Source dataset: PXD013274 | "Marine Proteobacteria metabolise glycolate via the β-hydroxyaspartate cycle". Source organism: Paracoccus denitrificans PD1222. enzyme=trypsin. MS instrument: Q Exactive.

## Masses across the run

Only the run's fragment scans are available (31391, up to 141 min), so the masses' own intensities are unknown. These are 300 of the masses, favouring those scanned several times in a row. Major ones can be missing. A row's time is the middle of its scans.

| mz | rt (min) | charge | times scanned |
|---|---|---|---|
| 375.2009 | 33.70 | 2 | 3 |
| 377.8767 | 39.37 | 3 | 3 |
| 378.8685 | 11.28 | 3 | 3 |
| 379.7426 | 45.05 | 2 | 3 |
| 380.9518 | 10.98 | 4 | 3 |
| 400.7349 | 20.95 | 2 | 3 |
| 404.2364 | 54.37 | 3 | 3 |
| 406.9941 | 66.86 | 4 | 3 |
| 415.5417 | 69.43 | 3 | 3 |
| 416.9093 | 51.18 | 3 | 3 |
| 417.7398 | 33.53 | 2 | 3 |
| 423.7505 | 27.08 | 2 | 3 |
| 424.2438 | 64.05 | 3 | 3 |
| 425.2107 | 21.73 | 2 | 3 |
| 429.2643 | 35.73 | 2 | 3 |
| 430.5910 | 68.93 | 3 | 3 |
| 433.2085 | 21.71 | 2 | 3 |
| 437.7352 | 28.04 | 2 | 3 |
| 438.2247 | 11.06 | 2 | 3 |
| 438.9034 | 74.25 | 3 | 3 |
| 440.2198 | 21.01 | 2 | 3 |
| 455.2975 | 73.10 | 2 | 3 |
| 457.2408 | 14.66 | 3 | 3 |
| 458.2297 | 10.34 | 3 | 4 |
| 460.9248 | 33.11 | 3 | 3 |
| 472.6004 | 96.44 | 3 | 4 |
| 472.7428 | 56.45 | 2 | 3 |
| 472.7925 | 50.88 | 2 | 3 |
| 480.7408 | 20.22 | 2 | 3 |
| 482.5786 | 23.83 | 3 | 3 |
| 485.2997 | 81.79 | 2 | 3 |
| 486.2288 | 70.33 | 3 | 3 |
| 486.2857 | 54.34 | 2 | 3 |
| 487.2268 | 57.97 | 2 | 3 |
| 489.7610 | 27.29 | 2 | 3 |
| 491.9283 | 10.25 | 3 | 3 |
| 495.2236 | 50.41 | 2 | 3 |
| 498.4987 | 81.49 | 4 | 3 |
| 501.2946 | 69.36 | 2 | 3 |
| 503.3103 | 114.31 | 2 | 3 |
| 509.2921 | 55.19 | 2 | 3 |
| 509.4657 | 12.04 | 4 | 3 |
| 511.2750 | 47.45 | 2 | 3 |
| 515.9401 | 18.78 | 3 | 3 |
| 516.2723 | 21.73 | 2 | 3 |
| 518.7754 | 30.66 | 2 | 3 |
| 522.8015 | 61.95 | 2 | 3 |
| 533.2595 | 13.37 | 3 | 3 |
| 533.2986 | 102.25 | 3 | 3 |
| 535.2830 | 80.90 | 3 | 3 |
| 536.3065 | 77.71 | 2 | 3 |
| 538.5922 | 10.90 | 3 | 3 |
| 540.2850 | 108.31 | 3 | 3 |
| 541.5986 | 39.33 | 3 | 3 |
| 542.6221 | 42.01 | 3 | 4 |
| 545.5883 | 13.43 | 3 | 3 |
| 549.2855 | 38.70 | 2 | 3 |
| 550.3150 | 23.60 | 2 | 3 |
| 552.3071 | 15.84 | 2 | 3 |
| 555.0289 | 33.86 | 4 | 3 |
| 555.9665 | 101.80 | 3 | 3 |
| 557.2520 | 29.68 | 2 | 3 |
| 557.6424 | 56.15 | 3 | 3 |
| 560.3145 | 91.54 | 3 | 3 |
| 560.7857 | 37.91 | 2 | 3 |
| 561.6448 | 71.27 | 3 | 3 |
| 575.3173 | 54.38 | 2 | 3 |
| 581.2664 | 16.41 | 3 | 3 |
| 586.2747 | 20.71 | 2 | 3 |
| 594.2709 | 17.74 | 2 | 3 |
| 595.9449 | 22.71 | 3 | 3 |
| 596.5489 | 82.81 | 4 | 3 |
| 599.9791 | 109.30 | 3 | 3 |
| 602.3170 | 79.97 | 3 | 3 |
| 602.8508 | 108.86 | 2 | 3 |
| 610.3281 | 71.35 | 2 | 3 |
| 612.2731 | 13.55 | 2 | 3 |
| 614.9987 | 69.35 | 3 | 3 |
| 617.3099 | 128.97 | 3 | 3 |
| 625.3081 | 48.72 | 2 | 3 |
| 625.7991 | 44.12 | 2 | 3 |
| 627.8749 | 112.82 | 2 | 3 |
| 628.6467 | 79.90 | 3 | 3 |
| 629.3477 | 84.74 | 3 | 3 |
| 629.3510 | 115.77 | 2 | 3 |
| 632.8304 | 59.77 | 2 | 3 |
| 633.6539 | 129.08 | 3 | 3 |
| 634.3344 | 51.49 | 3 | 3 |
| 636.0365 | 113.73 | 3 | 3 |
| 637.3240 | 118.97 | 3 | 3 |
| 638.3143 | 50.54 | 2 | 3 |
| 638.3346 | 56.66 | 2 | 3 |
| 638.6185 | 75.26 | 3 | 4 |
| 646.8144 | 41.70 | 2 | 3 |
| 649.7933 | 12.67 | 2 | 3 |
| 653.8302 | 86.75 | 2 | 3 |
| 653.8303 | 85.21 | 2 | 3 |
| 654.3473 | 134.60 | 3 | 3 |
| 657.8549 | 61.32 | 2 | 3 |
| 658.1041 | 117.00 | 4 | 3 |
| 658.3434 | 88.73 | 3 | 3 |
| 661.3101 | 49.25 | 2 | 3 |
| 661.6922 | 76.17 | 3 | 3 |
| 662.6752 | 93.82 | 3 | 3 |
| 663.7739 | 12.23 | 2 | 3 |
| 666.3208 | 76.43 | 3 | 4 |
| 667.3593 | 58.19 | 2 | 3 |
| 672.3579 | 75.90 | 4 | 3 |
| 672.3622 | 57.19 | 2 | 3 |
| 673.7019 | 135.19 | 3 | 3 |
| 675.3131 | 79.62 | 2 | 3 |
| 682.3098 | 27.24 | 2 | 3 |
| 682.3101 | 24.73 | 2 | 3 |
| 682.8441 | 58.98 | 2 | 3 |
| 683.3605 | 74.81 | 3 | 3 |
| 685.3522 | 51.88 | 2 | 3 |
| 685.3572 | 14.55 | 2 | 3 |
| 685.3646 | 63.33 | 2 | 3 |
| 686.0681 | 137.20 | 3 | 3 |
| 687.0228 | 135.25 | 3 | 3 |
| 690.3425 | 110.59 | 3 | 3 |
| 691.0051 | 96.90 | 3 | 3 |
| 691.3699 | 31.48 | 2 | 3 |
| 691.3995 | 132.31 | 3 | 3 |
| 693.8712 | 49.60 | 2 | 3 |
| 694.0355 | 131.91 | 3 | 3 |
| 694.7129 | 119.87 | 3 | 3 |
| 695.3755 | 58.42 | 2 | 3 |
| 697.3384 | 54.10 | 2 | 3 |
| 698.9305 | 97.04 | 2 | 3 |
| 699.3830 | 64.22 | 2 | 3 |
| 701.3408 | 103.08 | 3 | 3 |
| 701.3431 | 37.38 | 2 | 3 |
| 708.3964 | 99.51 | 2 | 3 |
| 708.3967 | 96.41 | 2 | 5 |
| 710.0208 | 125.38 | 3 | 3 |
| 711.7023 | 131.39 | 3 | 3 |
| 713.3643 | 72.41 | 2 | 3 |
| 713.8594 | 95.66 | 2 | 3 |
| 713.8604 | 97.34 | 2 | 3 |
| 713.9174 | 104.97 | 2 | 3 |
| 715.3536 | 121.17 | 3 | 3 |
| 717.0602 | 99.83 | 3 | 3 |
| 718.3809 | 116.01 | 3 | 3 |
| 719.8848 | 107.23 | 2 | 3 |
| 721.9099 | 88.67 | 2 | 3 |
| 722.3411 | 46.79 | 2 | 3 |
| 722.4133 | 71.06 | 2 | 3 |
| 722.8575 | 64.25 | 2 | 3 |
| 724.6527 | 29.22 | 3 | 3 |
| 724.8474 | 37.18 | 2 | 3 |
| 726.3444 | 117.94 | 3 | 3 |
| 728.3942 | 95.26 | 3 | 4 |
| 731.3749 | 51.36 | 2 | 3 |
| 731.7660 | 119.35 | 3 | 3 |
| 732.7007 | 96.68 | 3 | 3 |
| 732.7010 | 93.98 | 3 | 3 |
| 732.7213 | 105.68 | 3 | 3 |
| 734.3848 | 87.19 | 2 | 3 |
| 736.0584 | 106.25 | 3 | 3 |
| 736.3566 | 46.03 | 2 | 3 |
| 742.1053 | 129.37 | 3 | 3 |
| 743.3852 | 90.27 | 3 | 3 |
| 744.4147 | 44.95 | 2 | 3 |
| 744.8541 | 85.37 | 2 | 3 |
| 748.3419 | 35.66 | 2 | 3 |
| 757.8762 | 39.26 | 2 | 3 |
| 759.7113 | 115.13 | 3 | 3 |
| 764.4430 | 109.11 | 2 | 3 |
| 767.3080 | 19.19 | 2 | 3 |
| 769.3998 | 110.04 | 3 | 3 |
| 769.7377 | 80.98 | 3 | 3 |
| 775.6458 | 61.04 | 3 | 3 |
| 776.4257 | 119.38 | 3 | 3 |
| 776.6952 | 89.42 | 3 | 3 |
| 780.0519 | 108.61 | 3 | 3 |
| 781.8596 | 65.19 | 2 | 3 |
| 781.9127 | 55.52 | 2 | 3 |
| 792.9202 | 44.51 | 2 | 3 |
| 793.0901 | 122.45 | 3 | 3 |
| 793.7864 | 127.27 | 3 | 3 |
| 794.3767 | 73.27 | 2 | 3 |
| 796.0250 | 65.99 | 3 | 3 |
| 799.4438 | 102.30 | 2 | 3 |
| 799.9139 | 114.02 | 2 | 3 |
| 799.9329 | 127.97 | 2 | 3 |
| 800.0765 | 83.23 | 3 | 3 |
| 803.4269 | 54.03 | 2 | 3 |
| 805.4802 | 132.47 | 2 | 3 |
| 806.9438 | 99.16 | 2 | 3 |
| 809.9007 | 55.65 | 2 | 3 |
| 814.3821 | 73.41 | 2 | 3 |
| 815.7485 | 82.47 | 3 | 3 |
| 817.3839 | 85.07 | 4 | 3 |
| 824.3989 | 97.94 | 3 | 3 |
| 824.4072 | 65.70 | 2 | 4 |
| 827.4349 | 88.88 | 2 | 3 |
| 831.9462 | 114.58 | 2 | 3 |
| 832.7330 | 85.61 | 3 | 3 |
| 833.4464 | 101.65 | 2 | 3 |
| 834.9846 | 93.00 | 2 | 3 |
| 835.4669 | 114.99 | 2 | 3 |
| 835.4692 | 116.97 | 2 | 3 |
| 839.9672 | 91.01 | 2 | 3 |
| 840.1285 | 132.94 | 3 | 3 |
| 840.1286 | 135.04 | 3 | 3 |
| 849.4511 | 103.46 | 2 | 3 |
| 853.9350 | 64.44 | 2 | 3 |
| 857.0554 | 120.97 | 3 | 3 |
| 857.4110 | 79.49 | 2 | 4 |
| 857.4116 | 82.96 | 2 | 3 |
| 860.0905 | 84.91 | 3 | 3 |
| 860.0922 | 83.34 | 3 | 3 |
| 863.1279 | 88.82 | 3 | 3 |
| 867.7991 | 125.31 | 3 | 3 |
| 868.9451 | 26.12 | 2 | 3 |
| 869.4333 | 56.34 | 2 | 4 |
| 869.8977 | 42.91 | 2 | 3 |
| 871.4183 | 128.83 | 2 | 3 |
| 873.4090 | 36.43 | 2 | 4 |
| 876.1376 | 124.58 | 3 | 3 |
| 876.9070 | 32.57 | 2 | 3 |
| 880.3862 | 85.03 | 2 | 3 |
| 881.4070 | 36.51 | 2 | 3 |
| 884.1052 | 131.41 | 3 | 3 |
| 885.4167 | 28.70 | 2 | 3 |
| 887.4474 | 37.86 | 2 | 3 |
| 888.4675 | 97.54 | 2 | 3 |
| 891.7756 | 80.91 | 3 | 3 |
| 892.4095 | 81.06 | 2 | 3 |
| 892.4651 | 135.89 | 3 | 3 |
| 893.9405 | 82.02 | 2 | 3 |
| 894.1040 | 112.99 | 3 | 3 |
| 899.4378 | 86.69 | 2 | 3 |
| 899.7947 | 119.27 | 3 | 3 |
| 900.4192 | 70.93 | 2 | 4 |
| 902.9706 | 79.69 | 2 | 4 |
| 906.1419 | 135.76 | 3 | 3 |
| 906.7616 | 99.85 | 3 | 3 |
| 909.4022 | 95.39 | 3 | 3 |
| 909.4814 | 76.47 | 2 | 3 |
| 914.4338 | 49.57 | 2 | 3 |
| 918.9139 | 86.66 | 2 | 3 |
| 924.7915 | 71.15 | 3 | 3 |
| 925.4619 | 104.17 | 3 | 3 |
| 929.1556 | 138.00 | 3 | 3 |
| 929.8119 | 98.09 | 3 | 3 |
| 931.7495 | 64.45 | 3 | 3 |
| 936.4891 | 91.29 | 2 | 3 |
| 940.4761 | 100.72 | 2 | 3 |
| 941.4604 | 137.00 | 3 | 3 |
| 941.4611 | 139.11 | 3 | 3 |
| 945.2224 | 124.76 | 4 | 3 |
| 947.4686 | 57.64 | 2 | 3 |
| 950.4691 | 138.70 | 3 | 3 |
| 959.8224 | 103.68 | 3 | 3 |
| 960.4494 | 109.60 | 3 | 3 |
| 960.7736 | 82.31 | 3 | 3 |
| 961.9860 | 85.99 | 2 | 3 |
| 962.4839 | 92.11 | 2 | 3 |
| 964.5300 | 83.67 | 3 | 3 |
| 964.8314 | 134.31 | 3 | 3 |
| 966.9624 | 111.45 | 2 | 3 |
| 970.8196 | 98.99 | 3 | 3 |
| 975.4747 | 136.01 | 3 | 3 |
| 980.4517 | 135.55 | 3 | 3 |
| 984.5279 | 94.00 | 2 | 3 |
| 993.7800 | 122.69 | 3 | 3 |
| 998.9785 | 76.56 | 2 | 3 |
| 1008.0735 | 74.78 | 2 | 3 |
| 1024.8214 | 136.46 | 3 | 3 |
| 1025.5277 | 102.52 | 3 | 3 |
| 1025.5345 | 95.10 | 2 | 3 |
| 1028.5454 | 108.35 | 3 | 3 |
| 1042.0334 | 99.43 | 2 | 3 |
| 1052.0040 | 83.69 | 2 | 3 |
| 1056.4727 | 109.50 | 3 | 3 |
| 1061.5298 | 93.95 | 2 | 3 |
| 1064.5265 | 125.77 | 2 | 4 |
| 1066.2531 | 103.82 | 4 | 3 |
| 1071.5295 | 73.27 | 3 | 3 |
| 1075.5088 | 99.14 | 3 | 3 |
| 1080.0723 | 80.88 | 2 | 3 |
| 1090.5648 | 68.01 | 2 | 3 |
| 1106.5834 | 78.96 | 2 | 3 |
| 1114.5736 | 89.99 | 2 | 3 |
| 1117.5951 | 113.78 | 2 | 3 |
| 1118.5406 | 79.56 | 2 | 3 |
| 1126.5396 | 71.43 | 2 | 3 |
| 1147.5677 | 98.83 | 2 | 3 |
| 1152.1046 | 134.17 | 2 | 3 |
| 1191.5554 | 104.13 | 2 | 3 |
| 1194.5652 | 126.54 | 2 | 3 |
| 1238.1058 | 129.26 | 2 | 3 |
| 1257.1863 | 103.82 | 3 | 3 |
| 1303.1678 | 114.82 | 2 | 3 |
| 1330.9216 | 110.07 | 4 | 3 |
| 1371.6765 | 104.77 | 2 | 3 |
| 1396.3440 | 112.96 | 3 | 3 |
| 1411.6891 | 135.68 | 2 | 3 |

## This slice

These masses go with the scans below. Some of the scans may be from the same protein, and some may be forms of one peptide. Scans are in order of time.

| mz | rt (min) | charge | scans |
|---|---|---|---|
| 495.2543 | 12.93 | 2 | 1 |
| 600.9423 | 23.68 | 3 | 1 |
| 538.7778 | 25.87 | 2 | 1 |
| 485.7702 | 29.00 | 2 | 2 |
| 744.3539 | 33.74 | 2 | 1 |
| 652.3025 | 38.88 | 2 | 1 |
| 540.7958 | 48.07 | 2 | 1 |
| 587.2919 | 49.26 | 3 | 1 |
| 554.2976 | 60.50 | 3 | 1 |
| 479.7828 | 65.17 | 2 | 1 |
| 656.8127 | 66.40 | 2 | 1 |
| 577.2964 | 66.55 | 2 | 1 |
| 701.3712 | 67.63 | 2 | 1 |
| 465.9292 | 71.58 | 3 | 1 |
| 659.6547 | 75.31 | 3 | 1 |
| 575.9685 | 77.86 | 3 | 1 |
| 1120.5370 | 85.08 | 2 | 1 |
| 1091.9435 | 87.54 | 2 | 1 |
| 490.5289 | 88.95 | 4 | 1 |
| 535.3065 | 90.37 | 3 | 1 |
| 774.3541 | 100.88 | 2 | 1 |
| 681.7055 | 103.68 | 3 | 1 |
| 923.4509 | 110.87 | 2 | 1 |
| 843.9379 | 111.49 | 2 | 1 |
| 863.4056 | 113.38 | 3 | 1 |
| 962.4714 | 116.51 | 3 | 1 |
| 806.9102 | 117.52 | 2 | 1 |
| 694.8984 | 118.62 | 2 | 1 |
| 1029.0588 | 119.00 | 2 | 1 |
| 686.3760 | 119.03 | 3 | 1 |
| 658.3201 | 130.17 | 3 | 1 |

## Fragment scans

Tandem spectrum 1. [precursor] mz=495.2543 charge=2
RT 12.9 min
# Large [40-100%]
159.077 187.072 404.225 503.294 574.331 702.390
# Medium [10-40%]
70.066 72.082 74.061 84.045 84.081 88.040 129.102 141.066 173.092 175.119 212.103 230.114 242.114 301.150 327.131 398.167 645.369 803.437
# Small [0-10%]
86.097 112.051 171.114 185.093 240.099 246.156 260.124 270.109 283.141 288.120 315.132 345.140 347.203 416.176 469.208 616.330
Peak identities: 72.082 (imm. V), 74.061 (imm. T), 88.040 (a1+), 159.077 (a2+), 171.114 (internal AV), 173.092 (internal AT), 175.119 (y1+), 187.072 (b2+), 212.103 (internal ATG-H2O), 230.114 (internal ATG), 246.156 (y2+), 260.124 (a3+), 270.109 (b3-H2O+), 288.120 (b3+), 301.150 (internal ATGA), 327.131 (b4-H2O+), 345.140 (b4+), 347.203 (y3+), 398.167 (b5-H2O+), 404.225 (y4+), 416.176 (b5+), 469.208 (b6-H2O+), 503.294 (y5+), 574.331 (y6+), 645.369 (y7+), 702.390 (y8+), 803.437 (y9+)
Leading candidate: DATGAAVGTAR
Confidence in the match: 99%

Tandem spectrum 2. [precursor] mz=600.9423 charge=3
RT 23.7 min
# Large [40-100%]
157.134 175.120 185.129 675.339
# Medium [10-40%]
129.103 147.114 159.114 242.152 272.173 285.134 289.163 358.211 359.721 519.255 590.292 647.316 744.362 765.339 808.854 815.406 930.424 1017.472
Peak identities: 157.134 (a2+), 175.120 (y1+), 185.129 (b2+), 289.163 (y3+), 519.255 (y5+), 590.292 (y6+), 647.316 (y7+), 744.362 (y8+), 765.339 (y15++), 808.854 (y16++), 815.406 (y9+), 930.424 (y10+), 1017.472 (y11+)
Leading candidate: ALSPDYHSDAPGATEGGR
Confidence in the match: 99%

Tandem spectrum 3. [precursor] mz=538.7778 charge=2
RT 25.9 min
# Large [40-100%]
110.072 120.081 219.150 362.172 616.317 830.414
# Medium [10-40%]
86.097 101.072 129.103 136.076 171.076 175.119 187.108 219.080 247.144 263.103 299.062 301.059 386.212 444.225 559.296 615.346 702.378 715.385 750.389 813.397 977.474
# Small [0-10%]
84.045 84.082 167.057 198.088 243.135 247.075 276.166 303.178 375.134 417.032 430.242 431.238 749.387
Peak identities: 84.045 (imm. Q-NH3), 101.072 (imm. Q), 120.081 (imm. F), 175.119 (y1+), 219.150 (a2+), 247.144 (b2+), 263.103 (internal FD), 303.178 (y2+), 362.172 (b3+), 431.238 (y3+), 559.296 (y4+), 616.317 (y5+), 715.385 (y6+), 830.414 (y7+), 977.474 (y8+)
Leading candidate: VFDVGQQQR
Confidence in the match: 99%

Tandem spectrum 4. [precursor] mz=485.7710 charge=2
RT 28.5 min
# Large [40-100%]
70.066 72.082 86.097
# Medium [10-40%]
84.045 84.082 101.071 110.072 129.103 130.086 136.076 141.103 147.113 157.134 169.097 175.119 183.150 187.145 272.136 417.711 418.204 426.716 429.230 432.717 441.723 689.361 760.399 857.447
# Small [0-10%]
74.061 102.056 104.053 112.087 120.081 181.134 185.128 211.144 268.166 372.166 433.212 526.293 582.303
Peak identities: 70.066 (imm. P), 84.045 (imm. E-H2O), 84.082 (imm. K-NH3), 86.097 (imm. L/I), 102.056 (imm. E), 110.072 (imm. H), 129.103 (y1-H2O+), 130.086 (y1-NH3+), 136.076 (imm. Y), 141.103 (internal PA-CO), 147.113 (y1+), 169.097 (internal PA), 183.150 (a2+), 211.144 (b2+), 372.166 (internal AYH), 429.230 (y7++), 526.293 (y4+), 582.303 (b5+), 689.361 (y5+), 760.399 (y6+), 857.447 (y7+)
Leading candidate: LPAYHLEK
Confidence in the match: 99%

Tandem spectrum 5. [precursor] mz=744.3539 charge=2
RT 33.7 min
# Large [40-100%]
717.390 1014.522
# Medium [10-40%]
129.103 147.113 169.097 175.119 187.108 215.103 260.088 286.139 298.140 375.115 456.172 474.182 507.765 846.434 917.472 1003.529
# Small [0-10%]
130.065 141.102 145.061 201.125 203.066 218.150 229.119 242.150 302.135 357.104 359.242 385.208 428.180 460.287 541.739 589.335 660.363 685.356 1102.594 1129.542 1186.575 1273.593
Peak identities: 141.102 (internal PA-CO), 145.061 (internal SG), 169.097 (internal PA), 175.119 (y1+), 187.108 (a2+), 203.066 (internal DS), 215.103 (b2+), 260.088 (internal DSG), 298.140 (internal PAE), 302.135 (b3+), 359.242 (y3+), 375.115 (internal DSGD), 456.172 (b5-H2O+), 460.287 (y4+), 474.182 (b5+), 507.765 (y10++), 589.335 (y5+), 660.363 (y6+), 717.390 (y7+), 846.434 (y8+), 917.472 (y9+), 1014.522 (y10+), 1129.542 (y11+), 1186.575 (y12+), 1273.593 (y13+)
Leading candidate: VDSGDPAEGAETAIR
Confidence in the match: 99%

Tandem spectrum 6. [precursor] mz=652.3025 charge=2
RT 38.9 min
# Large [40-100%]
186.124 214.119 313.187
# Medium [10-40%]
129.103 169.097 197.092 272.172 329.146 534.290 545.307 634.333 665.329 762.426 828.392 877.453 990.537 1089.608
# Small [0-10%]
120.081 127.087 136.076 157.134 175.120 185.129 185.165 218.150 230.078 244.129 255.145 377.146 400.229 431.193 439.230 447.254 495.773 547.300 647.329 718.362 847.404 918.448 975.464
Peak identities: 120.081 (imm. F), 129.103 (y1-H2O+), 136.076 (imm. Y), 186.124 (a2+), 197.092 (b2-NH3+), 214.119 (b2+), 218.150 (y2+), 230.078 (internal ND), 329.146 (b3+), 377.146 (internal NDF), 447.254 (y4+), 534.290 (y5+), 665.329 (y6+), 828.392 (y7+), 975.464 (y8+)
Leading candidate: VNDFYMSTQAK
Confidence in the match: 99%
Probable second peptide in the scan: NVVIDKSFGAPR (2+), giving 175.120 (y1+), 272.172 (y2+), 313.187 (b3+), 400.229 (y4+), 547.300 (y5+), 634.333 (y6+), 762.426 (y7+), 877.453 (y8+), 990.537 (y9+), 1089.608 (y10+)

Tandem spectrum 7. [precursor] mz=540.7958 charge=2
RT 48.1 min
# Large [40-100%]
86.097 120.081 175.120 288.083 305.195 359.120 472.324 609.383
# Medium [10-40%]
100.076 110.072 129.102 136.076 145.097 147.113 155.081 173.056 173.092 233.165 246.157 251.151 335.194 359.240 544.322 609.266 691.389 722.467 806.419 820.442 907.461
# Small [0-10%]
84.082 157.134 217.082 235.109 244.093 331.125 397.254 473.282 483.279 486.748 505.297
Peak identities: 86.097 (imm. L/I), 110.072 (imm. H), 173.056 (b2+), 175.120 (y1+), 244.093 (internal GDA), 246.157 (y2+), 251.151 (internal IH), 288.083 (b3+), 305.195 (y5++), 331.125 (a4+), 359.120 (b4+), 359.240 (y3+), 397.254 (y7++), 472.324 (y4+), 483.279 (y9++), 609.266 (b6+), 609.383 (y5+), 722.467 (y6+)
Leading candidate: DGDAIHLLAR
Confidence in the match: 99%

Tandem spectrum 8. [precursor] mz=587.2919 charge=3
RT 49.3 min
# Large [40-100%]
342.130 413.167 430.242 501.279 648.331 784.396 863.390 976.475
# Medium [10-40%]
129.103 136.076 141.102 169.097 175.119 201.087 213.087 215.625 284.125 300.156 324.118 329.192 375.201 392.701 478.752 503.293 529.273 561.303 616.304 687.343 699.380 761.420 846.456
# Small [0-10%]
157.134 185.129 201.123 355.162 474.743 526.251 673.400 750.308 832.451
Peak identities: 141.102 (internal PA-CO), 169.097 (internal PA), 175.119 (y1+), 215.625 (y4++), 284.125 (internal PAD), 355.162 (internal PADA), 392.701 (y8++), 430.242 (y4+), 501.279 (y5+), 616.304 (y6+), 687.343 (y7+), 784.396 (y8+), 863.390 (b7+), 976.475 (b8+)
Leading candidate: LTDRFDDLPADAPASR
Confidence in the match: 90%

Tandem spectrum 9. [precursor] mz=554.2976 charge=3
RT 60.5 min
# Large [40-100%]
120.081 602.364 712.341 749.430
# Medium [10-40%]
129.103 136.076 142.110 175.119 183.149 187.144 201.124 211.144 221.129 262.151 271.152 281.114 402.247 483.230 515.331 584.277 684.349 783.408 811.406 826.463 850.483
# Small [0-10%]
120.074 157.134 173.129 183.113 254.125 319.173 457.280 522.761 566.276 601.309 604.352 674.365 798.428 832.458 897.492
Peak identities: 120.081 (imm. F), 173.129 (internal VT-CO), 175.119 (y1+), 183.113 (internal VT-H2O), 201.124 (internal VT), 254.125 (b2-NH3+), 271.152 (b2+), 402.247 (y3+), 483.230 (b4+), 515.331 (y4+), 566.276 (b5-H2O+), 584.277 (b5+), 602.364 (y5+), 712.341 (b6+), 749.430 (y6+), 783.408 (a7+), 811.406 (b7+), 832.458 (y7-H2O+), 850.483 (y7+)
Leading candidate: NRPDTQVTFSLINR
Confidence in the match: 99%

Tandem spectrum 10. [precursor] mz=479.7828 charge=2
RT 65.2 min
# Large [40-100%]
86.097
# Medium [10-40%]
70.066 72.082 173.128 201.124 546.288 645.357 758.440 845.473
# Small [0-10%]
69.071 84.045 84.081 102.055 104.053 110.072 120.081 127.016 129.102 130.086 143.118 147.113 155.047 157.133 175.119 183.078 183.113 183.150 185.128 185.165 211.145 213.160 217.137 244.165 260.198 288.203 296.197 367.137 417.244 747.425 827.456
Peak identities: 72.082 (imm. V), 84.045 (imm. E-H2O), 86.097 (imm. L/I), 102.055 (imm. E), 173.128 (a2+), 175.119 (y1+), 183.113 (b2-H2O+), 185.165 (internal LV-CO), 201.124 (b2+), 213.160 (internal LV), 288.203 (y2+), 296.197 (b3-H2O+), 417.244 (y3+), 546.288 (y4+), 645.357 (y5+), 758.440 (y6+), 827.456 (y7-H2O+), 845.473 (y7+)
Leading candidate: ISLVEELR
Confidence in the match: 99%

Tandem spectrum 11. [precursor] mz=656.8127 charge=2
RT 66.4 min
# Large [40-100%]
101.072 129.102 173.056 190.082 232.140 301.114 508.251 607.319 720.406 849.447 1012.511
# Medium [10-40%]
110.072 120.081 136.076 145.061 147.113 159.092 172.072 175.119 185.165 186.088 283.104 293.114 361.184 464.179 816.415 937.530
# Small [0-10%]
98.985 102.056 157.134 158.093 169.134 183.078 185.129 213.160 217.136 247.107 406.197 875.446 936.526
Peak identities: 101.072 (imm. Q), 102.056 (imm. E), 120.081 (imm. F), 136.076 (imm. Y), 145.061 (a2+), 158.093 (y1-NH3+), 173.056 (b2+), 175.119 (y1+), 185.165 (internal LV-CO), 186.088 (internal GQ), 213.160 (internal LV), 232.140 (y2+), 283.104 (b3-H2O+), 293.114 (internal YE), 301.114 (b3+), 361.184 (y3+), 406.197 (internal YEL), 464.179 (b4+), 508.251 (y4+), 607.319 (y5+), 720.406 (y6+), 849.447 (y7+), 1012.511 (y8+)
Leading candidate: DGQYELVFEGR
Confidence in the match: 99%

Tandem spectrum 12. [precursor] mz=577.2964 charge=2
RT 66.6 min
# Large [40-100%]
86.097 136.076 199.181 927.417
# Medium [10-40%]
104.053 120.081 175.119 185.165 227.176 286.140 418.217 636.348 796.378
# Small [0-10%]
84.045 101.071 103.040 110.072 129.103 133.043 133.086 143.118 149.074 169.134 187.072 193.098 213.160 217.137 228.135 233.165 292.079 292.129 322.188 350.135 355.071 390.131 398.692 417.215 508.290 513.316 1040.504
Peak identities: 84.045 (imm. Q-NH3), 86.097 (imm. L/I), 101.071 (imm. Q), 104.053 (imm. M), 120.081 (imm. F), 133.043 (imm. C(cam)), 175.119 (y1+), 199.181 (a2+), 227.176 (b2+), 292.079 (internal MC(+57.02)), 322.188 (y2+), 398.692 (y6++), 508.290 (y4+), 636.348 (y5+), 796.378 (y6+), 927.417 (y7+), 1040.504 (y8+)
Leading candidate: LLMC(+57.02)QSVFR
Confidence in the match: 99%

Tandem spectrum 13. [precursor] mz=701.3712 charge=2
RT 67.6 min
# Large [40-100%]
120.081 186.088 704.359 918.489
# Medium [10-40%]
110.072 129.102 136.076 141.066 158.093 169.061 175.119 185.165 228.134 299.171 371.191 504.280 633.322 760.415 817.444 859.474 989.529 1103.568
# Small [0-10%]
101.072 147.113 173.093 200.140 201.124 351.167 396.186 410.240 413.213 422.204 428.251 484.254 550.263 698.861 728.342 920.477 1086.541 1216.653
Peak identities: 158.093 (a2+), 169.061 (b2-NH3+), 173.093 (internal AT), 175.119 (y1+), 186.088 (b2+), 200.140 (internal NL-CO), 201.124 (internal SL), 228.134 (internal NL), 299.171 (b3+), 396.186 (b4-NH3+), 413.213 (b4+), 484.254 (b5+), 504.280 (y4+), 633.322 (y5+), 704.359 (y6+), 817.444 (y7+), 918.489 (y8+), 989.529 (y9+), 1086.541 (y10-NH3+), 1103.568 (y10+), 1216.653 (y11+)
Leading candidate: ANLNATIAESLER
Confidence in the match: 99%

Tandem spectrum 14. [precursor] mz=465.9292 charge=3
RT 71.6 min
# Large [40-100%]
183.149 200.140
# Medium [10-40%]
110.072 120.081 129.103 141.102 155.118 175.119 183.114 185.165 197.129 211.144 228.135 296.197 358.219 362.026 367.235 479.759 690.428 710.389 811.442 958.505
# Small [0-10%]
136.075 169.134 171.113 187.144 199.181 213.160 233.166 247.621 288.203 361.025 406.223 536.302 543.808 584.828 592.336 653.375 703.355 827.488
Peak identities: 110.072 (imm. H), 120.081 (imm. F), 175.119 (y1+), 183.149 (internal IP-CO), 185.165 (internal LV-CO), 200.140 (a2+), 211.144 (internal IP), 213.160 (internal LV), 228.135 (b2+), 406.223 (y7++), 479.759 (y8++), 536.302 (y9++), 584.828 (y10++), 653.375 (y5+), 710.389 (y6+), 811.442 (y7+), 958.505 (y8+)
Leading candidate: NIPLFTGHELVR
Confidence in the match: 99%

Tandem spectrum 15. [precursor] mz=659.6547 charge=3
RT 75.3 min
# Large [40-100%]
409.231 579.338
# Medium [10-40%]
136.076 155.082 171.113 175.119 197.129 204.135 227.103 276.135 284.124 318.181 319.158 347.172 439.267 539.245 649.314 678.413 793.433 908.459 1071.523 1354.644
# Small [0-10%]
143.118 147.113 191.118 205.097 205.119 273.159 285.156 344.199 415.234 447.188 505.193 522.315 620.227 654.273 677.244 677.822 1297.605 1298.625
Peak identities: 136.076 (imm. Y), 143.118 (a2+), 155.082 (internal GP), 171.113 (b2+), 175.119 (y1+), 205.097 (internal GF), 205.119 (y3++), 227.103 (internal PE), 276.135 (internal GFA), 284.124 (internal GPE), 318.181 (b3+), 347.172 (internal GFAA), 409.231 (y3+), 447.188 (internal YGPE), 505.193 (internal PEYD), 522.315 (y4+), 579.338 (y5+), 649.314 (y11++), 677.822 (y12++), 793.433 (y7+), 908.459 (y8+), 1071.523 (y9+), 1354.644 (y12+)
Leading candidate: LGFAAYGPEYDDVGIPHR
Confidence in the match: 99%

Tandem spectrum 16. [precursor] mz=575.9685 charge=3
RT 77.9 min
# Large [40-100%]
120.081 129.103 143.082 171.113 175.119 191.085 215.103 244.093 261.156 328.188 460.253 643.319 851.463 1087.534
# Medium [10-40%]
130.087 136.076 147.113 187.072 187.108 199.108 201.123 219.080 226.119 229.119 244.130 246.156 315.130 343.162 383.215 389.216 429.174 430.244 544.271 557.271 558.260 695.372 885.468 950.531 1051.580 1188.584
Peak identities: 120.081 (imm. F), 175.119 (y1+), 187.108 (a2+), 215.103 (b2+), 246.156 (y2+), 328.188 (b3+), 383.215 (y3+), 544.271 (y10++), 643.319 (y12++), 885.468 (y8+), 1087.534 (y10+), 1188.584 (y11+)
Leading candidate: VDLLPTSDGFNALHAR
Confidence in the match: 99%

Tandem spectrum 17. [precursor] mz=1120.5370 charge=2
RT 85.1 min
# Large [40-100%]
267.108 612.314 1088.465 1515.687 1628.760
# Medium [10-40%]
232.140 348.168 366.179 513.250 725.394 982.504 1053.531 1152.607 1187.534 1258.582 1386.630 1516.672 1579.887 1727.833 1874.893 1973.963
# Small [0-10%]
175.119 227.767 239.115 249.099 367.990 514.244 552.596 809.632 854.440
Peak identities: 175.119 (y1+), 232.140 (y2+), 239.115 (a2+), 249.099 (b2-H2O+), 267.108 (b2+), 348.168 (b3-H2O+), 366.179 (b3+), 513.250 (b4+), 612.314 (b5+), 725.394 (b6+), 854.440 (b7+), 982.504 (b8+), 1053.531 (b9+), 1088.465 (y9+), 1152.607 (b10+), 1187.534 (y10+), 1258.582 (y11+), 1386.630 (y12+), 1515.687 (y13+), 1628.760 (y14+), 1727.833 (y15+), 1874.893 (y16+), 1973.963 (y17+)
Leading candidate: HEVFVIEQAVPEAEEWDGR
Confidence in the match: 99%

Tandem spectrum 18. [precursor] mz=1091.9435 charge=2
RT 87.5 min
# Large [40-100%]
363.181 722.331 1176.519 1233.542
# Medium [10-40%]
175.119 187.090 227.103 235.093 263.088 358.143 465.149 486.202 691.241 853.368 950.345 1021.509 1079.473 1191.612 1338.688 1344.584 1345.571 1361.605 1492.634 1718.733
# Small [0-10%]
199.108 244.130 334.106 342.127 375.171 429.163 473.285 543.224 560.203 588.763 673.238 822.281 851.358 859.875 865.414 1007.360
Peak identities: 175.119 (y1+), 199.108 (internal PE-CO), 227.103 (internal PE), 235.093 (a2+), 263.088 (b2+), 334.106 (internal MSD), 342.127 (internal DPE), 358.143 (internal PEM), 363.181 (y3+), 429.163 (internal SDPE), 465.149 (b4+), 486.202 (internal PEMQ), 543.224 (internal PEMQG), 588.763 (y10++), 673.238 (b6-H2O+), 691.241 (b6+), 722.331 (y6+), 822.281 (b7+), 851.358 (y15-NH3++), 853.368 (y7+), 859.875 (y15++), 950.345 (b8+), 1007.360 (b9+), 1079.473 (y9+), 1176.519 (y10+), 1233.542 (y11+), 1344.584 (y12-NH3+), 1361.605 (y12+), 1492.634 (y13+), 1718.733 (y15+)
Leading candidate: MMSDPEMQGPPEMPFDGMR
Confidence in the match: 99%

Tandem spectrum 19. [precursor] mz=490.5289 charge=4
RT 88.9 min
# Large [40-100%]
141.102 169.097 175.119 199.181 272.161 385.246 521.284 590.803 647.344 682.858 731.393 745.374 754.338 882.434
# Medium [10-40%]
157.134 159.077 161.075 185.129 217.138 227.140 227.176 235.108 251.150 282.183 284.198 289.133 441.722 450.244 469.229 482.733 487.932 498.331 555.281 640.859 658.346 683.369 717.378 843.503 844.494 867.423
Peak identities: 141.102 (internal PA-CO), 157.134 (internal AL-CO), 159.077 (b2+), 169.097 (internal PA), 175.119 (y1+), 185.129 (internal AL), 199.181 (internal LL-CO), 227.176 (internal LL), 251.150 (internal LH), 272.161 (b3+), 282.183 (internal LPA), 284.198 (internal GLL), 385.246 (b4+), 441.722 (y7++), 450.244 (y3+), 487.932 (y13+++), 498.331 (b5+), 521.284 (y4+), 555.281 (y9++), 590.803 (y10++), 647.344 (y11++), 658.346 (y5+), 682.858 (y12++), 731.393 (y13++), 745.374 (y6+), 882.434 (y7+)
Leading candidate: TGLLLPALANLHSHAFQR
Confidence in the match: 99%

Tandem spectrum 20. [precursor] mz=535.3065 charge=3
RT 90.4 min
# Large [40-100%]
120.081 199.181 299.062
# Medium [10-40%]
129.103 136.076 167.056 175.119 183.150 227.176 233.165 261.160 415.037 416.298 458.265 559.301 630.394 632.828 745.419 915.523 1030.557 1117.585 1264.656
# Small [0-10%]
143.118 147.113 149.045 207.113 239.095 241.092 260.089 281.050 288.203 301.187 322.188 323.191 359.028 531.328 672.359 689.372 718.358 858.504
Peak identities: 120.081 (imm. F), 175.119 (y1+), 199.181 (a2+), 227.176 (b2+), 233.165 (internal IF-CO), 260.089 (internal SDG), 261.160 (internal IF), 288.203 (y2+), 416.298 (y3+), 458.265 (y8++), 531.328 (y4+), 559.301 (y10++), 630.394 (y5+), 632.828 (y11++), 689.372 (y12++), 745.419 (y6+), 858.504 (y7+), 915.523 (y8+), 1030.557 (y9+), 1117.585 (y10+), 1264.656 (y11+)
Leading candidate: LIIFSDGLDVDKIR
Confidence in the match: 99%

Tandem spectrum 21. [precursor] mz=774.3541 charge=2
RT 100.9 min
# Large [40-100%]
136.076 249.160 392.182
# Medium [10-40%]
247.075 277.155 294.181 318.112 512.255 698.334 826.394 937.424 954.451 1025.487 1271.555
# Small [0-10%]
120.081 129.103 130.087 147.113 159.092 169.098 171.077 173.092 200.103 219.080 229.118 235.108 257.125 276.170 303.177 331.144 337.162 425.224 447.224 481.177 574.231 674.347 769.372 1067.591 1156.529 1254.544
Peak identities: 120.081 (imm. F), 129.103 (y1-H2O+), 130.087 (y1-NH3+), 136.076 (imm. Y), 147.113 (y1+), 159.092 (imm. W), 200.103 (internal AQ), 219.080 (internal SM), 229.118 (internal ID), 247.075 (internal DM), 249.160 (a2+), 257.125 (internal AQG), 276.170 (y2-H2O+), 277.155 (b2+), 294.181 (y2+), 318.112 (internal DMA), 331.144 (internal MAQ), 392.182 (b3+), 425.224 (y3+), 512.255 (y4+), 698.334 (y5+), 769.372 (y6+), 826.394 (y7+), 937.424 (y8-NH3+), 954.451 (y8+), 1025.487 (y9+), 1156.529 (y10+), 1271.555 (y11+)
Leading candidate: YIDMAQGAWSMFK
Confidence in the match: 99%

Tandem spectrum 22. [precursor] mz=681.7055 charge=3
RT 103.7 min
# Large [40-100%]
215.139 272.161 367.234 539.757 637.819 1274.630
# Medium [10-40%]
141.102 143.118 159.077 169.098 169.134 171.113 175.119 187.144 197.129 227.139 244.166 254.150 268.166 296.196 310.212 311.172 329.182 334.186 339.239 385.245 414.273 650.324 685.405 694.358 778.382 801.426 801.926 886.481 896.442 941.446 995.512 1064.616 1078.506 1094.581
Peak identities: 143.118 (internal GI-CO), 159.077 (b2+), 169.134 (internal PV-CO), 171.113 (internal GI), 175.119 (y1+), 187.144 (internal LT-CO), 197.129 (internal PV), 215.139 (internal LT), 244.166 (a3+), 254.150 (b3-H2O+), 272.161 (b3+), 310.212 (internal LPV), 311.172 (b4-H2O+), 329.182 (b4+), 334.186 (internal PVH), 385.245 (internal IGLT), 539.757 (y9++), 637.819 (y11++), 650.324 (y6+), 694.358 (y12++), 778.382 (y7+), 801.426 (y14++), 801.926 (y14++ iso1), 886.481 (y16++), 941.446 (y8+), 1078.506 (y9+), 1274.630 (y11+)
Leading candidate: TGIGLTLLPVHYQFGGVDR
Confidence in the match: 99%

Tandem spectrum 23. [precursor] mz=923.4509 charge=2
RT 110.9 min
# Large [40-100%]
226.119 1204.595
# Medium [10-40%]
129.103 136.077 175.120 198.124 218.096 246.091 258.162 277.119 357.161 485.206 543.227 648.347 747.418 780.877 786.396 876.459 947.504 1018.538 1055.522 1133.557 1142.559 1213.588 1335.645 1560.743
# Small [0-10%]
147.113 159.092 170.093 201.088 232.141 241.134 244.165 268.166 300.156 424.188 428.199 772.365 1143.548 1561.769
Peak identities: 159.092 (imm. W), 175.120 (y1+), 198.124 (internal PQ-CO), 201.088 (internal AE), 226.119 (internal PQ), 258.162 (a2+), 300.156 (internal AEV), 357.161 (internal PQM), 428.199 (internal PQMA), 648.347 (y6+), 747.418 (y7+), 772.365 (y15-NH3++), 780.877 (y15++), 876.459 (y8+), 947.504 (y9+), 1018.538 (y10+), 1133.557 (y11+), 1204.595 (y12+), 1335.645 (y13+), 1560.743 (y15+)
Leading candidate: WVPQMADAAEVMAGITR
Confidence in the match: 99%

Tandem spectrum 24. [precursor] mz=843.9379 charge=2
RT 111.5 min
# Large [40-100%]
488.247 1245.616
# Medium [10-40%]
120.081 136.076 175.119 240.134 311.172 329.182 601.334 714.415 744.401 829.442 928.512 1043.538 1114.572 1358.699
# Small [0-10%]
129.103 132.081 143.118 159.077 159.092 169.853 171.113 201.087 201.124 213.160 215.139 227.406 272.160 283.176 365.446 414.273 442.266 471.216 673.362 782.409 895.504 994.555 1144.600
Peak identities: 143.118 (a2+), 159.077 (internal SA), 171.113 (b2+), 175.119 (y1+), 201.124 (internal LS), 240.134 (b3-H2O+), 272.160 (internal LSA), 311.172 (b4-H2O+), 329.182 (b4+), 414.273 (a5+), 442.266 (b5+), 471.216 (y4-NH3+), 488.247 (y4+), 601.334 (y5+), 714.415 (y6+), 829.442 (y7+), 928.512 (y8+), 1043.538 (y9+), 1114.572 (y10+), 1245.616 (y11+), 1358.699 (y12+)
Leading candidate: GLSALMADVDLIPSER
Confidence in the match: 90%

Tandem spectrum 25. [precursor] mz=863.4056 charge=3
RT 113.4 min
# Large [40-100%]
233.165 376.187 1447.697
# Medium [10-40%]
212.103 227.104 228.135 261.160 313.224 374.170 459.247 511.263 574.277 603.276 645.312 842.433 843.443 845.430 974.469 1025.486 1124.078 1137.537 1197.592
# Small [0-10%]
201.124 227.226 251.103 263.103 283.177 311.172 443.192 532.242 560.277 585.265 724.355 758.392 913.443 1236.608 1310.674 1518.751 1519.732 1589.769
Peak identities: 201.124 (internal SL), 212.103 (internal PN), 227.104 (internal PE), 233.165 (a2+), 261.160 (b2+), 263.103 (internal FD), 311.172 (internal PNV), 374.170 (internal PEF), 376.187 (b3+), 459.247 (y3+), 532.242 (internal PEFSA), 574.277 (y4+), 603.276 (internal PNVYE), 645.312 (y5+), 724.355 (y12++), 758.392 (y6+), 845.430 (y7+), 974.469 (y8+), 1025.486 (y18++), 1137.537 (y9+), 1236.608 (y10+), 1447.697 (y12+), 1518.751 (y13+), 1589.769 (y14+)
Leading candidate: LFDYPEFSAAPNVYESLADFHR
Confidence in the match: 99%

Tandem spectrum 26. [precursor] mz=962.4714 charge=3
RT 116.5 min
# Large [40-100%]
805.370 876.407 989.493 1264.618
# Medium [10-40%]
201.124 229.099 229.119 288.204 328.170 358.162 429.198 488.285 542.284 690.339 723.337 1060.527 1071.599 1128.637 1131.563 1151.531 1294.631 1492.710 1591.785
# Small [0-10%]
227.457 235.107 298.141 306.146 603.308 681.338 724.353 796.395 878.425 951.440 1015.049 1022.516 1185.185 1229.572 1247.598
Peak identities: 201.124 (a2+), 229.099 (internal PM), 229.119 (b2+), 235.107 (internal YA), 288.204 (y2+), 306.146 (internal YAA), 328.170 (internal PMV), 358.162 (b3+), 429.198 (b4+), 488.285 (y4+), 542.284 (b5+), 603.308 (y5+), 681.338 (b13++), 690.339 (y6+), 796.395 (b15++), 805.370 (y7+), 876.407 (y8+), 989.493 (y9+), 1060.527 (y10+), 1131.563 (y11+), 1151.531 (b11+), 1247.598 (b12-NH3+), 1264.618 (b12+), 1294.631 (y12+), 1492.710 (b14+), 1591.785 (b15+)
Leading candidate: DIEAIGTNAHELPMVYAALADSDAELR
Confidence in the match: 99%

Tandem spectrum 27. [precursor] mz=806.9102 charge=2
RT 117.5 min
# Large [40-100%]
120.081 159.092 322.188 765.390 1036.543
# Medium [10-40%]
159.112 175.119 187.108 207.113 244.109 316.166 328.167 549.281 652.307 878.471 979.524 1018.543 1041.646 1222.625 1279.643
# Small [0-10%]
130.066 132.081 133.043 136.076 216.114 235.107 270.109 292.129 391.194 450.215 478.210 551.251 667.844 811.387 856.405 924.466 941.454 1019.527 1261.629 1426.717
Peak identities: 120.081 (imm. F), 159.092 (imm. W), 159.112 (a2+), 175.119 (y1+), 187.108 (b2+), 207.113 (internal SF-CO), 216.114 (internal GW-CO), 235.107 (internal SF), 244.109 (internal GW), 292.129 (internal SFG), 316.166 (b3-H2O+), 322.188 (y2+), 391.194 (b4+), 478.210 (internal SFGW), 551.251 (y4+), 652.307 (y5+), 765.390 (y6+), 878.471 (y7+), 979.524 (y8+), 1018.543 (y9-H2O+), 1019.527 (y9-NH3+), 1036.543 (y9+), 1222.625 (y10+), 1261.629 (y11-H2O+), 1279.643 (y11+), 1426.717 (y12+)
Leading candidate: VSFGWGTLLTNDFR
Confidence in the match: 99%

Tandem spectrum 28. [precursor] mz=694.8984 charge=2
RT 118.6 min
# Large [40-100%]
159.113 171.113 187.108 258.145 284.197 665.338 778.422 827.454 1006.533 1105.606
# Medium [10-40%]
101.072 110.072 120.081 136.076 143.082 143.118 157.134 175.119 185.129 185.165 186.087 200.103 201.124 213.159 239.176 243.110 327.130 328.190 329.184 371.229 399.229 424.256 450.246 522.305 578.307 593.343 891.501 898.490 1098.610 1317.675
Peak identities: 101.072 (imm. Q), 120.081 (imm. F), 143.118 (a2+), 157.134 (internal AL-CO), 171.113 (b2+), 175.119 (y1+), 185.129 (internal AL), 185.165 (internal LV-CO), 200.103 (internal QA), 201.124 (internal LS), 213.159 (internal LV), 284.197 (b3+), 329.184 (internal LSQ), 450.246 (y4+), 578.307 (y5+), 665.338 (y6+), 778.422 (y7+), 891.501 (y8+), 1006.533 (y9+), 1105.606 (y10+)
Leading candidate: VALVDLLSQAGFR
Confidence in the match: 99%
Probable second peptide in the scan: SVALAAQQVLLGDATVVAAGGQESMSLAPHAAYIR (5+), giving 187.108 (b2+), 258.145 (b3+), 371.229 (b4+), 522.305 (y4+), 593.343 (y5+), 827.454 (y7+), 898.490 (y8+), 1098.610 (y10+)

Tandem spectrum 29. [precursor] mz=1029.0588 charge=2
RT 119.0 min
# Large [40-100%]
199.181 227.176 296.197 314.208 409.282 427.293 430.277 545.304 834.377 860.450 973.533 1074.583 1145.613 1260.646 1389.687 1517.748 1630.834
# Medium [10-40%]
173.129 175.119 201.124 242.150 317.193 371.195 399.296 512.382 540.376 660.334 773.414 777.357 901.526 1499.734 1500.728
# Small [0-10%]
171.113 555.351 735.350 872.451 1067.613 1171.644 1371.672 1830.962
Peak identities: 173.129 (internal LS-CO), 175.119 (y1+), 199.181 (a2+), 201.124 (internal LS), 227.176 (b2+), 242.150 (internal LQ), 296.197 (b3-H2O+), 314.208 (b3+), 317.193 (y3+), 371.195 (internal LQE), 399.296 (a4+), 409.282 (b4-H2O+), 427.293 (b4+), 430.277 (y4+), 512.382 (a5+), 540.376 (b5+), 545.304 (y5+), 660.334 (y6+), 773.414 (y7+), 860.450 (y8+), 872.451 (y16++), 973.533 (y9+), 1074.583 (y10+), 1145.613 (y11+), 1260.646 (y12+), 1371.672 (y13-H2O+), 1389.687 (y13+), 1499.734 (y14-H2O+), 1500.728 (y14-NH3+), 1517.748 (y14+), 1630.834 (y15+), 1830.962 (y17+)
Leading candidate: ILSLLQEDATLSLDDIAAR
Confidence in the match: 99%

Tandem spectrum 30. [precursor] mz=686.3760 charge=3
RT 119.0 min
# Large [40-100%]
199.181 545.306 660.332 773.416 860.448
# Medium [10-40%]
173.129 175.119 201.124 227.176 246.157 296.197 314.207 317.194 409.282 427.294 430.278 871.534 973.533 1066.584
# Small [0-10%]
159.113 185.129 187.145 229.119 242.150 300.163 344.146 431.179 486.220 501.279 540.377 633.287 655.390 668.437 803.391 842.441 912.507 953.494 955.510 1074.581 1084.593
The same neutral mass as scan 29, in a different charge state and at about the same time. Recurring here: that scan's y3+, y4+, y5+, y6+, y7+, y8+, y9+ and y10+.
Peak identities: 173.129 (internal LS-CO), 175.119 (y1+), 185.129 (internal IA), 199.181 (a2+), 201.124 (internal LS), 227.176 (b2+), 229.119 (internal LD), 242.150 (internal LQ), 246.157 (y2+), 296.197 (b3-H2O+), 314.207 (b3+), 317.194 (y3+), 344.146 (internal LDD), 409.282 (b4-H2O+), 427.294 (b4+), 430.278 (y4+), 431.179 (internal SLDD), 486.220 (internal LQED), 540.377 (b5+), 545.306 (y5+), 660.332 (y6+), 668.437 (b6+), 773.416 (y7+), 842.441 (y8-H2O+), 860.448 (y8+), 912.507 (b8+), 973.533 (y9+), 1066.584 (b10-H2O+), 1074.581 (y10+), 1084.593 (b10+)
Leading candidate: ILSLLQEDATLSLDDIAAR
Confidence in the match: 99%

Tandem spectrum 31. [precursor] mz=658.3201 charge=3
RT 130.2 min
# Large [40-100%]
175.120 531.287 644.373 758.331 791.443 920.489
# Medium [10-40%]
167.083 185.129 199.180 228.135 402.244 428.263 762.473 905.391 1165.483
Peak identities: 175.120 (y1+), 228.135 (internal NL), 402.244 (y3+), 531.287 (y4+), 644.373 (y5+), 758.331 (b6-NH3+), 791.443 (y6+), 905.391 (b7-NH3+), 920.489 (y7+), 1165.483 (b9-NH3+)
Leading candidate: QMFRPDFMEFLENLR
Confidence in the match: 90%

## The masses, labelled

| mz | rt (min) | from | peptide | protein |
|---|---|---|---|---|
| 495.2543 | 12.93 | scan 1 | DATGAAVGTAR | GCN5-related N-acetyltransferase (A1B5Y3) |
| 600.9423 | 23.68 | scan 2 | ALSPDYHSDAPGATEGGR | Fumarate reductase/succinate dehydrogenase flavoprotein domain protein (A1B7W9) |
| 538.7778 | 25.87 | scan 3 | VFDVGQQQR | pncB |
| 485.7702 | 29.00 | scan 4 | LPAYHLEK | pncB |
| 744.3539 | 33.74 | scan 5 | VDSGDPAEGAETAIR | pncB |
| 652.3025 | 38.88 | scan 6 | VNDFYMSTQAK | DUF1428 domain-containing protein (A1B4H4) |
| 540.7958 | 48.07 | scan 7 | DGDAIHLLAR | GCN5-related N-acetyltransferase (A1B5Y3) |
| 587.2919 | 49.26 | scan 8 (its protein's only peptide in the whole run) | LTDRFDDLPADAPASR | Monooxygenase, FAD-binding protein (A1B7R4) (rests on one peptide) |
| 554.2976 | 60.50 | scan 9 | NRPDTQVTFSLINR | pncB |
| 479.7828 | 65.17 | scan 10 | ISLVEELR | Formiminoglutamate deiminase (A1AZX7) |
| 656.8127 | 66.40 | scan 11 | DGQYELVFEGR | pncB |
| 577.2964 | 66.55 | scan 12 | LLMC(+57.02)QSVFR | pncB |
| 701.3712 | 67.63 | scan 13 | ANLNATIAESLER | Hydroxymethylglutaryl-CoA lyase (A1B864) |
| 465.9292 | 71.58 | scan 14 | NIPLFTGHELVR | Fumarate reductase/succinate dehydrogenase flavoprotein domain protein (A1B7W9) |
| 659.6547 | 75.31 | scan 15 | LGFAAYGPEYDDVGIPHR | GCN5-related N-acetyltransferase (A1B5Y3) |
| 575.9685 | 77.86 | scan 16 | VDLLPTSDGFNALHAR | Glycosyl transferase, family 8 (A1B5V0) |
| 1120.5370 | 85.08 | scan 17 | HEVFVIEQAVPEAEEWDGR | GCN5-related N-acetyltransferase (A1B5Y3) |
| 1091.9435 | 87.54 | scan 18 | MMSDPEMQGPPEMPFDGMR | DUF1428 domain-containing protein (A1B4H4) |
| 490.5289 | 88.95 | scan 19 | TGLLLPALANLHSHAFQR | Formiminoglutamate deiminase (A1AZX7) |
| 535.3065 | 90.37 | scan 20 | LIIFSDGLDVDKIR | pncB |
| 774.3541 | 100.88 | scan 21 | YIDMAQGAWSMFK | DUF1428 domain-containing protein (A1B4H4) |
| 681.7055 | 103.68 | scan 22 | TGIGLTLLPVHYQFGGVDR | Formiminoglutamate deiminase (A1AZX7) |
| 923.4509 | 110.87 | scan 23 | WVPQMADAAEVMAGITR | Hydroxymethylglutaryl-CoA lyase (A1B864) |
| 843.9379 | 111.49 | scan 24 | GLSALMADVDLIPSER | - |
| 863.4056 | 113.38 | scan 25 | LFDYPEFSAAPNVYESLADFHR | Glycosyl transferase, family 8 (A1B5V0) |
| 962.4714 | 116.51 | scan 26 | DIEAIGTNAHELPMVYAALADSDAELR | pncB |
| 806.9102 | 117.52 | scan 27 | VSFGWGTLLTNDFR | pncB |
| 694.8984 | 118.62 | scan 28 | VALVDLLSQAGFR | Hydroxymethylglutaryl-CoA lyase (A1B864) |
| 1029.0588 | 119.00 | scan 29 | ILSLLQEDATLSLDDIAAR | Transcriptional regulator, AsnC family (A1AZS1) |
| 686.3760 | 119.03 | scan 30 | ILSLLQEDATLSLDDIAAR | Transcriptional regulator, AsnC family (A1AZS1) |
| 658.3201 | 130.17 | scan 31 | QMFRPDFMEFLENLR | pncB |

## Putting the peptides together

- Scans 1, 7, 15 and 17: 4 peptides of GCN5-related N-acetyltransferase (Pden_2843, A1B5Y3). These scans cover residues 16-55 and 115-132 of its 139 residues.
- Scans 2 and 14: 2 peptides of Fumarate reductase/succinate dehydrogenase flavoprotein domain protein (Pden_3543, A1B7W9). These scans cover residues 121-138 and 231-242 of its 569 residues.
- Scans 3, 4, 5, 9, 11, 12, 20, 26, 27 and 31: 10 peptides of Nicotinate phosphoribosyltransferase (pncB, A1B0C0). These scans cover residues 33-55, 100-122, 124-134, 236-262, 309-323, 336-349, 361-374 and 422-430 of its 435 residues.
- Scans 6, 18 and 21: 3 peptides of DUF1428 domain-containing protein (Pden_2327, A1B4H4). These scans cover residues 19-31, 51-61 and 86-104 of its 118 residues.
- Scans 10, 19 and 22: 3 peptides of Formiminoglutamate deiminase (Pden_0709, A1AZX7). These scans cover residues 42-59, 146-164 and 324-331 of its 453 residues.
- Scans 13, 23 and 28: 3 peptides of Hydroxymethylglutaryl-CoA lyase (Pden_3641, A1B864). These scans cover residues 28-40, 52-68 and 108-120 of its 289 residues.
- Scans 16 and 25: 2 peptides of Glycosyl transferase, family 8 (Pden_2810, A1B5V0). These scans cover residues 72-87 and 140-161 of its 284 residues.